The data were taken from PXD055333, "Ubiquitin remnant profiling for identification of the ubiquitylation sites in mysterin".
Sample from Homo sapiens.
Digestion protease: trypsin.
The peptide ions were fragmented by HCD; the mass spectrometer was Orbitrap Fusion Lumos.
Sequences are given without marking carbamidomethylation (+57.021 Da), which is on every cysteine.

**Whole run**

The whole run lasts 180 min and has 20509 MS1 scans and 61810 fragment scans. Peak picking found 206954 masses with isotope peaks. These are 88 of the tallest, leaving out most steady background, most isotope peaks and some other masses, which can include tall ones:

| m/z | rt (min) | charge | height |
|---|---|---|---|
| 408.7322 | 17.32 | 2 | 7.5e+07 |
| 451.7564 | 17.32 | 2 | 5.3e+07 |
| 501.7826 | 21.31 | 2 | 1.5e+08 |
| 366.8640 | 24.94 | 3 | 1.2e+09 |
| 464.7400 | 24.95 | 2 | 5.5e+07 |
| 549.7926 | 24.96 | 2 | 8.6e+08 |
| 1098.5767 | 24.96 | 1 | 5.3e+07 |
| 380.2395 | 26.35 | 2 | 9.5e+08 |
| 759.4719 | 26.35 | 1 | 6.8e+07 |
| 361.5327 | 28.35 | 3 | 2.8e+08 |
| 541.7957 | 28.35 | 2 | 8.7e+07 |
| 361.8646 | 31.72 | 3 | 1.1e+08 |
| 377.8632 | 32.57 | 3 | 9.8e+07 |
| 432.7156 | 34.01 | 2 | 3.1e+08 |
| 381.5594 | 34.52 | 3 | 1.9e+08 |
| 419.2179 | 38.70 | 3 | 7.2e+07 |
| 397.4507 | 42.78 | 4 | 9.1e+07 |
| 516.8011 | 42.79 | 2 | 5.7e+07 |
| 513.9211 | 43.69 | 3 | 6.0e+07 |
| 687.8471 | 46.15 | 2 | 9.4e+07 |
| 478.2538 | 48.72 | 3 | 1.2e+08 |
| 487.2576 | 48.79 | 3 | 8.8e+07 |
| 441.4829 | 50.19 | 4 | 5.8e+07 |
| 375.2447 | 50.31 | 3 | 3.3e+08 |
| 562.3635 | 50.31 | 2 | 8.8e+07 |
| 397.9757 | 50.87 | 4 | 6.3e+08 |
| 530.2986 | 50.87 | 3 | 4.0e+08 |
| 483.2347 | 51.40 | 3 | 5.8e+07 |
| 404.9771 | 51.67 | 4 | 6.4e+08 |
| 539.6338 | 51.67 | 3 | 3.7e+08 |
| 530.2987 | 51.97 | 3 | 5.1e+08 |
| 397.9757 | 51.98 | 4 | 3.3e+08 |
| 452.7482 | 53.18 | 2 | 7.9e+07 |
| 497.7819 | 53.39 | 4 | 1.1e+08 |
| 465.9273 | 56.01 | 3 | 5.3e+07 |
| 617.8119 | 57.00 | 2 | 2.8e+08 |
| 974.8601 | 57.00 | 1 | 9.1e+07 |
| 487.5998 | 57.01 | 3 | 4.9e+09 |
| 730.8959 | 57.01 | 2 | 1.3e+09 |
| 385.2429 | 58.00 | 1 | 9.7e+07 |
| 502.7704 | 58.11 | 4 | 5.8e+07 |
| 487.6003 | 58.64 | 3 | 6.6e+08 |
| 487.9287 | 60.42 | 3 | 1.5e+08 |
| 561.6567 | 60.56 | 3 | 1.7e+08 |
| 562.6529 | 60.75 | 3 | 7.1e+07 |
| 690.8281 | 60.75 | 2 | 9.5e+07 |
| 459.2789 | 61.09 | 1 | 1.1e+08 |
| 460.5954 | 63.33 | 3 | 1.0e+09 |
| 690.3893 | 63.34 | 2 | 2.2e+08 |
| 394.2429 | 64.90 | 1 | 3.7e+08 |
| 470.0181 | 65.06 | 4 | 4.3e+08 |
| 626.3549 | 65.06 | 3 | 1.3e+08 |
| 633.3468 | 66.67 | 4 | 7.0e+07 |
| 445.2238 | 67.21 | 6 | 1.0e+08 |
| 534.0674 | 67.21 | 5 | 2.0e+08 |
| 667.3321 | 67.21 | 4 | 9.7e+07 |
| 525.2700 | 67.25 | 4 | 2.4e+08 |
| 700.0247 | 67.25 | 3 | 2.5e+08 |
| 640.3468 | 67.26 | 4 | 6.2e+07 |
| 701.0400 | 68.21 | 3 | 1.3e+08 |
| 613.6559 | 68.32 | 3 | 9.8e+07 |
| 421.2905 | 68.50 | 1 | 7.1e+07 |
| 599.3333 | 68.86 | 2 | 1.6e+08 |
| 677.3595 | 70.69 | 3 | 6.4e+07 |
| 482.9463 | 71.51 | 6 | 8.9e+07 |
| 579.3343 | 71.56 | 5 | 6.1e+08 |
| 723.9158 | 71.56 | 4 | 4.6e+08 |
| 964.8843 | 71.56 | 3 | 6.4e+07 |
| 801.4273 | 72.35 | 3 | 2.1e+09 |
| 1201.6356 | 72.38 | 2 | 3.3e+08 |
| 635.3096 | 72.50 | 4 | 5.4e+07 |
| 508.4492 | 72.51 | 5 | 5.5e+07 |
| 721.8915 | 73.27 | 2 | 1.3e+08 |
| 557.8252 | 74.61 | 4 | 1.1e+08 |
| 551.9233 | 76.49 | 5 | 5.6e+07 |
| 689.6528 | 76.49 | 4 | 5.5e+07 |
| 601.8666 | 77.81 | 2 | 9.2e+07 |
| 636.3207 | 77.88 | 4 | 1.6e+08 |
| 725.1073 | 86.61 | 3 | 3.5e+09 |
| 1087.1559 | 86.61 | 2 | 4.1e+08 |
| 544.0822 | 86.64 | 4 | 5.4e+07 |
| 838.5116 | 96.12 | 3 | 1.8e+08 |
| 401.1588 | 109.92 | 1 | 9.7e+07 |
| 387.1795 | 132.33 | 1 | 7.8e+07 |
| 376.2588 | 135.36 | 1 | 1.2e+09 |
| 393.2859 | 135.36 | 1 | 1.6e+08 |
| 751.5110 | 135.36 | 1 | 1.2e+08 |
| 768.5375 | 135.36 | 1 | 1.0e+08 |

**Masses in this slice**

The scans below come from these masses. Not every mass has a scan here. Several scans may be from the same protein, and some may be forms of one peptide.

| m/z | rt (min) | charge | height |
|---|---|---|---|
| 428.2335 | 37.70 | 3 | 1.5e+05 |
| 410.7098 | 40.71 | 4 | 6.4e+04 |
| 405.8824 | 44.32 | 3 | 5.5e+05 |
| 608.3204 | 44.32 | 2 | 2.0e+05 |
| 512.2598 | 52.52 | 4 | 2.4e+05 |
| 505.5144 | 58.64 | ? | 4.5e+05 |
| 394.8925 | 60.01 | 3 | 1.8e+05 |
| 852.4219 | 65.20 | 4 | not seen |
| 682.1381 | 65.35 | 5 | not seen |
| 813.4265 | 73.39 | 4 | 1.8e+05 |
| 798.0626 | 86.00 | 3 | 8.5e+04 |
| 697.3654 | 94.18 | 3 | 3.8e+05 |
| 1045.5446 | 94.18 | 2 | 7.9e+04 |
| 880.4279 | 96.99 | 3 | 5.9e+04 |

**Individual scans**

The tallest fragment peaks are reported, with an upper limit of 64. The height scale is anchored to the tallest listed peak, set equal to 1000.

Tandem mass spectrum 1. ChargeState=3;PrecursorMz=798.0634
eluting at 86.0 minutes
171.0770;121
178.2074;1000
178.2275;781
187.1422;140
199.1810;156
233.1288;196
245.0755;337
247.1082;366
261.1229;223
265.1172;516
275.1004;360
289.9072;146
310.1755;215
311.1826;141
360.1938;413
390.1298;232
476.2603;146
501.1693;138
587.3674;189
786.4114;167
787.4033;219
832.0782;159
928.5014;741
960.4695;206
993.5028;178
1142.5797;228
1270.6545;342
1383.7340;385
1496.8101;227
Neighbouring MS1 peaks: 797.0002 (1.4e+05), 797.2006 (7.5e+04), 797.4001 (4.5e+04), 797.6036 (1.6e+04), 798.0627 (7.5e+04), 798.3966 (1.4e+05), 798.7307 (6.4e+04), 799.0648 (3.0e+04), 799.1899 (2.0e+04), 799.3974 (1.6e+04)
Top candidate: EYDEPYVLLQNK(+114.04)ESLFYK
Match probability: 0.90
Next best: none in contention
Source protein: ATP-binding cassette sub-family C member 4 (ABCC4, O15439)
Fragment matches: 310.1755 -> y2; 786.4114 -> y6; 1142.5797 -> y8; 1270.6545 -> y9; 1383.7340 -> y10; 1496.8101 -> y11; 928.5014 -> y14 2+; 275.1004 -> b2-H2O; 390.1298 -> b3-H2O; 265.1172 -> a2; 360.1938 -> PYV internal

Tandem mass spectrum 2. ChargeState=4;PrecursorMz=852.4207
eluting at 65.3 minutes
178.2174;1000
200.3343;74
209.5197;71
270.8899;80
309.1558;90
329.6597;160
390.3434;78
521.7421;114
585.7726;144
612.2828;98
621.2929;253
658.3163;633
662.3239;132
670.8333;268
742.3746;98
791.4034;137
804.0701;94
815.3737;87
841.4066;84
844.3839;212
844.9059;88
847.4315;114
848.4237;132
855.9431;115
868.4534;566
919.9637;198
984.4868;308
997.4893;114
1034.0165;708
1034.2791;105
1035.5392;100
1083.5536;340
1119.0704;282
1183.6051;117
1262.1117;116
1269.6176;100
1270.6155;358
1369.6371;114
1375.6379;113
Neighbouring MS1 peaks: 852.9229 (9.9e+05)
Top candidate: DGGDKK(+114.04)EPTQAVVEEQVLDKEEPLPEEQR
Match probability: 0.55
Next best: DGGDK(+114.04)KEPTQAVVEEQVLDKEEPLPEEQR (confidence 0.35)
Too few site-determining ions to place the modification firmly.
Source protein: Band 4.1-like protein 2 (EPB41L2, O43491)
Fragment matches, assuming the first: 658.3163 -> y5; 329.6597 -> y5 2+; 868.4534 -> y7; 997.4893 -> y8; 1369.6371 -> y11; 791.4034 -> y13 2+; 919.9637 -> y15 2+; 984.4868 -> y16 2+; 1034.0165 -> y17 2+; 1083.5536 -> y18 2+; 1119.0704 -> y19 2+; 844.3839 -> b7; 521.7421 -> b9 2+; 585.7726 -> b10 2+; 621.2929 -> b11 2+; 670.8333 -> b12 2+; 804.0701 -> b21 3+; 612.2828 -> b11-H2O 2+; 662.3239 -> b12-NH3 2+

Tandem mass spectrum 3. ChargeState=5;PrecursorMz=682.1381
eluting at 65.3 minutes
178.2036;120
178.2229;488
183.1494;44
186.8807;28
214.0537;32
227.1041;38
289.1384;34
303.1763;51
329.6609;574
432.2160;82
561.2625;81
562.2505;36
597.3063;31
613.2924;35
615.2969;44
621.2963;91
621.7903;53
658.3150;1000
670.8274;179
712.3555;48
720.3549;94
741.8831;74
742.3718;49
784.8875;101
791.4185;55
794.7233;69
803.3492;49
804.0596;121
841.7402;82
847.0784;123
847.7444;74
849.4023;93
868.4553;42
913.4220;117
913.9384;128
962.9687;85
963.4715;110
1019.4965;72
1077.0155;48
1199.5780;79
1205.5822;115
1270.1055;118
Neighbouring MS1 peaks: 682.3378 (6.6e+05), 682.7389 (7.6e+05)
Top candidate: DGGDK(+114.04)KEPTQAVVEEQVLDKEEPLPEEQR
Match probability: 0.65
Next best: DGGDKK(+114.04)EPTQAVVEEQVLDKEEPLPEEQR (confidence 0.35)
Too few site-determining ions to place the modification firmly.
Source protein: Band 4.1-like protein 2 (EPB41L2, O43491)
Fragment matches, assuming the first: 303.1763 -> y2; 432.2160 -> y3; 561.2625 -> y4; 658.3150 -> y5; 329.6609 -> y5 2+; 868.4553 -> y7; 741.8831 -> y12 2+; 791.4185 -> y13 2+; 621.2963 -> b11 2+; 670.8274 -> b12 2+; 720.3549 -> b13 2+; 784.8875 -> b14 2+; 849.4023 -> b15 2+; 913.4220 -> b16 2+; 962.9687 -> b17 2+; 1019.4965 -> b18 2+; 1077.0155 -> b19 2+; 1205.5822 -> b21 2+; 804.0596 -> b21 3+; 1270.1055 -> b22 2+; 847.0784 -> b22 3+; 227.1041 -> EP internal; 963.4715 -> b17 2+ iso1

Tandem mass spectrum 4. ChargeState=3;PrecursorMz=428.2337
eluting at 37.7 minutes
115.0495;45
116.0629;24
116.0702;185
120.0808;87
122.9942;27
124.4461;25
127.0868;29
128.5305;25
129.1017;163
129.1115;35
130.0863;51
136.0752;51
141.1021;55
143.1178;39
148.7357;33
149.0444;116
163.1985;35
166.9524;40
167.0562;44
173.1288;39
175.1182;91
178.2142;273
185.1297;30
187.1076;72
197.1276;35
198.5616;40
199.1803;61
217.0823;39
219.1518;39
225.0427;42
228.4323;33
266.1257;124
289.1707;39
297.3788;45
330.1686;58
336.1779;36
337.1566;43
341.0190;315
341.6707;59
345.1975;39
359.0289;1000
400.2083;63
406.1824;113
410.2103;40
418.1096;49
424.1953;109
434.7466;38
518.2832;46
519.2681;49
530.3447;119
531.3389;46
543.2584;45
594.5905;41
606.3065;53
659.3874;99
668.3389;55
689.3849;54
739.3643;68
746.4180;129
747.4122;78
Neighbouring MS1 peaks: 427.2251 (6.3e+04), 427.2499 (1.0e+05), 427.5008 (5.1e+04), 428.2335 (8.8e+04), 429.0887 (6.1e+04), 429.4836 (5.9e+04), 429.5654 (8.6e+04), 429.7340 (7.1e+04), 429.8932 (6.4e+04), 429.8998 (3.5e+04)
Top candidate: HQASISELK(+114.04)R
Match probability: 0.99
Next best: none in contention
Source protein: Band 4.1-like protein 2 (EPB41L2, O43491)
Fragment matches: 175.1182 -> y1; 530.3447 -> y3; 659.3874 -> y4; 746.4180 -> y5; 266.1257 -> b2; 337.1566 -> b3; 424.1953 -> b4; 406.1824 -> b4-H2O; 519.2681 -> b5-H2O; 606.3065 -> b6-H2O

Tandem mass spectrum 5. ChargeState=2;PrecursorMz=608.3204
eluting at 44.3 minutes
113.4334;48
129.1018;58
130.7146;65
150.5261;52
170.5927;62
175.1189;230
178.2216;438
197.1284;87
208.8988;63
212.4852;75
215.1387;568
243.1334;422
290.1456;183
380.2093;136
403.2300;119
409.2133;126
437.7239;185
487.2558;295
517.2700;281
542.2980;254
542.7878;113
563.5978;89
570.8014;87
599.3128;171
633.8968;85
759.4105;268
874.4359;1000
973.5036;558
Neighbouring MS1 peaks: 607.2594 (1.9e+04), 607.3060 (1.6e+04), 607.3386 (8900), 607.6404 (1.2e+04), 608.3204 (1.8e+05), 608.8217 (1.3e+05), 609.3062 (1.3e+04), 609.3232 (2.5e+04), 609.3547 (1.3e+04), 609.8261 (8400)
Top candidate: ELVDK(+114.04)NIDR
Match probability: 0.99
Next best: none in contention
Source protein: Protein YIF1B (YIF1B, Q5BJH7)
Fragment matches: 175.1189 -> y1; 290.1456 -> y2; 403.2300 -> y3; 517.2700 -> y4; 759.4105 -> y5; 380.2093 -> y5 2+; 874.4359 -> y6; 437.7239 -> y6 2+; 973.5036 -> y7; 487.2558 -> y7 2+; 243.1334 -> b2; 215.1387 -> a2; 599.3128 -> precursor-H2O 2+

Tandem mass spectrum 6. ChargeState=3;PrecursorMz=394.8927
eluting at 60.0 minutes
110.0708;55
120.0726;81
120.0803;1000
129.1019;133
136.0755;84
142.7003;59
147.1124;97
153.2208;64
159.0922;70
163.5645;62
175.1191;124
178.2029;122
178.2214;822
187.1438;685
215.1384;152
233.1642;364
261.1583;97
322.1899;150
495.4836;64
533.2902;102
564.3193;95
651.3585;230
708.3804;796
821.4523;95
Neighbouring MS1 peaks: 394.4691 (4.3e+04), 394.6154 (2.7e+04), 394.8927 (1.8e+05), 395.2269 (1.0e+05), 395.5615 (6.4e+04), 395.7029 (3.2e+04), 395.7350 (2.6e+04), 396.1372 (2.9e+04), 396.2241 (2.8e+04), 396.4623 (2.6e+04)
Top candidate: FLTLGSK(+114.04)FR
Match probability: 0.99
Next best: none in contention
Source protein: Band 4.1-like protein 2 (EPB41L2, O43491) (or a close relative)
Fragment matches: 175.1191 -> y1; 322.1899 -> y2; 564.3193 -> y3; 651.3585 -> y4; 708.3804 -> y5; 821.4523 -> y6; 261.1583 -> b2; 233.1642 -> a2; 187.1438 -> LT-CO internal; 215.1384 -> LT internal; 120.0803 -> imm. F

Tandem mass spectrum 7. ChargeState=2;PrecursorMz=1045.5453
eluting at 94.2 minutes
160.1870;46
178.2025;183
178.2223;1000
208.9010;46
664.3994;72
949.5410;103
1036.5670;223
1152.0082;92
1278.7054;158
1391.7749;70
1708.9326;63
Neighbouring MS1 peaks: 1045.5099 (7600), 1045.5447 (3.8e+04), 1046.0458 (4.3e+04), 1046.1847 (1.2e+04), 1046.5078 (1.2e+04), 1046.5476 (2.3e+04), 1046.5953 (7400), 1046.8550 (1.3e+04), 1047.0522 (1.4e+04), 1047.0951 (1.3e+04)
Top candidate: GTYTEFLK(+114.04)SGIDFGSLLK
Match probability: 0.90
Next best: none in contention
Source protein: ATP-binding cassette sub-family C member 4 (ABCC4, O15439)
Fragment matches: 664.3994 -> y6; 949.5410 -> y9; 1036.5670 -> y10; 1278.7054 -> y11; 1391.7749 -> y12

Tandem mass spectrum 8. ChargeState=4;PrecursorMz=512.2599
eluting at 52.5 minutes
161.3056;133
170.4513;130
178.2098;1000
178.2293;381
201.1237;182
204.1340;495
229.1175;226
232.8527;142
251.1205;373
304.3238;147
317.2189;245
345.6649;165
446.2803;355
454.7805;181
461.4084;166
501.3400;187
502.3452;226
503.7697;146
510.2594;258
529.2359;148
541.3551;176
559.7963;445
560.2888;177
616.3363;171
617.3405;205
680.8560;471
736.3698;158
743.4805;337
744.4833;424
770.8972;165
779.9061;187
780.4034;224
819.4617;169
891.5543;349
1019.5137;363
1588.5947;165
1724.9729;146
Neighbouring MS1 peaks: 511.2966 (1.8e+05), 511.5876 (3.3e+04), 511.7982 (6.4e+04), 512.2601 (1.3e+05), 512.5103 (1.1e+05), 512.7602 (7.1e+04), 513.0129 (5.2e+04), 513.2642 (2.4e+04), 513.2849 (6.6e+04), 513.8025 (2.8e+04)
Top candidate: VEMQPTELVSK(+114.04)EREEK
Match probability: 0.75
Next best: VEMQPTELVSKEREEK(+114.04) (confidence 0.15)
Too few site-determining ions to place the modification firmly.
Source protein: Band 4.1-like protein 2 (EPB41L2, O43491)
Fragment matches, assuming the first: 1019.5137 -> y7; 510.2594 -> y7 2+; 559.7963 -> y8 2+; 616.3363 -> y9 2+; 680.8560 -> y10 2+; 779.9061 -> y12 2+; 229.1175 -> b2; 770.8972 -> y12-H2O 2+; 201.1237 -> a2; 780.4034 -> y12 2+ iso1

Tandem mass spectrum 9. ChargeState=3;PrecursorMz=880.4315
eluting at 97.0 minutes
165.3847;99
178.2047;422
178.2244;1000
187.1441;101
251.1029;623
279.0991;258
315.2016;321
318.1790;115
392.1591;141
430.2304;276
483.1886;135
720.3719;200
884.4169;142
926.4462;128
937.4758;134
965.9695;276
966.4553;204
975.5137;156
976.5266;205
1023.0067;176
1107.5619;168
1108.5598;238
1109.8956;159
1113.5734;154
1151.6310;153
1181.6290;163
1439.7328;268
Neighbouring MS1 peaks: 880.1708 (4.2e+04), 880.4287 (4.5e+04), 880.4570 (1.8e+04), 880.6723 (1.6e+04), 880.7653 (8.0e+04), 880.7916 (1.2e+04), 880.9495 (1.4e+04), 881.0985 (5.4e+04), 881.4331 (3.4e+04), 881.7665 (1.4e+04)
Top candidate: DYFGLLFQESPEQK(+114.04)NWLDPAK
Match probability: 0.90
Next best: none in contention
Source protein: Band 4.1-like protein 2 (EPB41L2, O43491)
Fragment matches: 315.2016 -> y3; 430.2304 -> y4; 1439.7328 -> y11; 720.3719 -> y11 2+; 965.9695 -> y15 2+; 1107.5619 -> y18 2+; 279.0991 -> b2; 483.1886 -> b4; 251.1029 -> a2

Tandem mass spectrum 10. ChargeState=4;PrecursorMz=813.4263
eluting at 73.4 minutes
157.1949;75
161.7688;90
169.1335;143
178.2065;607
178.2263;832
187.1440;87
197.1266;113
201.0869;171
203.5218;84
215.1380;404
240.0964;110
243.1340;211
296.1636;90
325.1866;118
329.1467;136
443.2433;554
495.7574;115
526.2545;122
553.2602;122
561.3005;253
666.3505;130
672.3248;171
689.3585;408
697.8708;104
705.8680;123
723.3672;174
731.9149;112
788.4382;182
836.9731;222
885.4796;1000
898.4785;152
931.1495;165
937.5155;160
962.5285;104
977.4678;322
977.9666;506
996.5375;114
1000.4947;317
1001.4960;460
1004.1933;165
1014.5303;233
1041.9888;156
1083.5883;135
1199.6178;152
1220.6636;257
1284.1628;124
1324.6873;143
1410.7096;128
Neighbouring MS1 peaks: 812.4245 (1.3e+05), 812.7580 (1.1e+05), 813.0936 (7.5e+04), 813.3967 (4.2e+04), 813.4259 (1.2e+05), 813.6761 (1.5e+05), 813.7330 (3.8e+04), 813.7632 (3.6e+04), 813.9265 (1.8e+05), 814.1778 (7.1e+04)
Top candidate: ELAEQLGLSTGEKEK(+114.04)LPGELEPVQATQNK
Match probability: 0.45
Next best: ELAEQLGLSTGEK(+114.04)EKLPGELEPVQATQNK (confidence 0.45)
Too few site-determining ions to place the modification firmly.
Source protein: Eukaryotic translation initiation factor 3 subunit G (EIF3G, O75821)
Fragment matches, assuming the first: 561.3005 -> y5; 689.3585 -> y6; 788.4382 -> y7; 885.4796 -> y8; 443.2433 -> y8 2+; 1014.5303 -> y9; 1410.7096 -> y13; 705.8680 -> y13 2+; 1284.1628 -> y23 2+; 243.1340 -> b2; 672.3248 -> y6-NH3; 296.1636 -> b3-H2O; 553.2602 -> b5-H2O; 666.3505 -> b6-H2O; 723.3672 -> b7-H2O; 215.1380 -> a2; 325.1866 -> PVQ internal; 329.1467 -> AEQ internal; 526.2545 -> PGELE internal

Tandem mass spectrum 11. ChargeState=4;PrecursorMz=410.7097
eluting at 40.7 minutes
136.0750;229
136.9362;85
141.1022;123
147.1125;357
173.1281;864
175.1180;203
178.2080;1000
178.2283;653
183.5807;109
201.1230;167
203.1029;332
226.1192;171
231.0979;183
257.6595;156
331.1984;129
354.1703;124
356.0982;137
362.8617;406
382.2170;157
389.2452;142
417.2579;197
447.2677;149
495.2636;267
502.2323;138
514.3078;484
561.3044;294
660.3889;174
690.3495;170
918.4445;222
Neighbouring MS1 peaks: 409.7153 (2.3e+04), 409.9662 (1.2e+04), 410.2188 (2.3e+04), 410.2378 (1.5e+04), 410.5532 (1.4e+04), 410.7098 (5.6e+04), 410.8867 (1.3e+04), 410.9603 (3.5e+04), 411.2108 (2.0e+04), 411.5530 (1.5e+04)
Top candidate: TVTEYKIDEDGK(+114.04)K
Match probability: 0.98
Next best: none in contention
Source protein: Eukaryotic translation initiation factor 3 subunit G (EIF3G, O75821)
Fragment matches: 147.1125 -> y1; 389.2452 -> y2; 561.3044 -> y4; 690.3495 -> y5; 918.4445 -> y7; 201.1230 -> b2; 173.1281 -> a2; 136.0750 -> imm. Y

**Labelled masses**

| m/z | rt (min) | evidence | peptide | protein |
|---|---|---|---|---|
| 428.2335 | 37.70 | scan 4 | HQASISELK(+114.04)R | EPB41L2 |
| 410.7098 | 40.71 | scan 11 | TVTEYKIDEDGK(+114.04)K | EIF3G |
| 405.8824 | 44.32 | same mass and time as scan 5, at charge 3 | ELVDK(+114.04)NIDR | YIF1B |
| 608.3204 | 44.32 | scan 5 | ELVDK(+114.04)NIDR | YIF1B |
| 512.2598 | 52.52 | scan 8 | VEMQPTELVSK(+114.04)EREEK (site uncertain) | EPB41L2 |
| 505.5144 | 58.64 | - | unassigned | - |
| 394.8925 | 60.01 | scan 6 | FLTLGSK(+114.04)FR | EPB41L2 (or a close relative) |
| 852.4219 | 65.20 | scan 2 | DGGDKK(+114.04)EPTQAVVEEQVLDKEEPLPEEQR (site uncertain) | EPB41L2 |
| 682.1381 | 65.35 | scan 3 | DGGDK(+114.04)KEPTQAVVEEQVLDKEEPLPEEQR (site uncertain) | EPB41L2 |
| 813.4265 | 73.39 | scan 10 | ELAEQLGLSTGEKEK(+114.04)LPGELEPVQATQNK (site uncertain) | EIF3G |
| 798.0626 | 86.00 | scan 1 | EYDEPYVLLQNK(+114.04)ESLFYK | ABCC4 |
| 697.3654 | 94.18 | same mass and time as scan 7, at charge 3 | GTYTEFLK(+114.04)SGIDFGSLLK | ABCC4 |
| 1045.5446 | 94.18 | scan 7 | GTYTEFLK(+114.04)SGIDFGSLLK | ABCC4 |
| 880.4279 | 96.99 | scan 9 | DYFGLLFQESPEQK(+114.04)NWLDPAK | EPB41L2 |

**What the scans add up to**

- Scans 1 and 7: 2 peptides of ATP-binding cassette sub-family C member 4 (ABCC4, O15439). These scans cover residues 615-632 and 1254-1271 of its 1325 residues.
- Scans 2, 3, 4, 6, 8 and 9: 5 peptides of Band 4.1-like protein 2 (EPB41L2, O43491). These scans cover residues 95-123, 161-176, 257-277, 508-516 and 644-653 of its 1005 residues. 1 of the peptides could also come from a close relative.
- Scans 10 and 11: 2 peptides of Eukaryotic translation initiation factor 3 subunit G (EIF3G, O75821). These scans cover residues 66-78 and 181-209 of its 320 residues.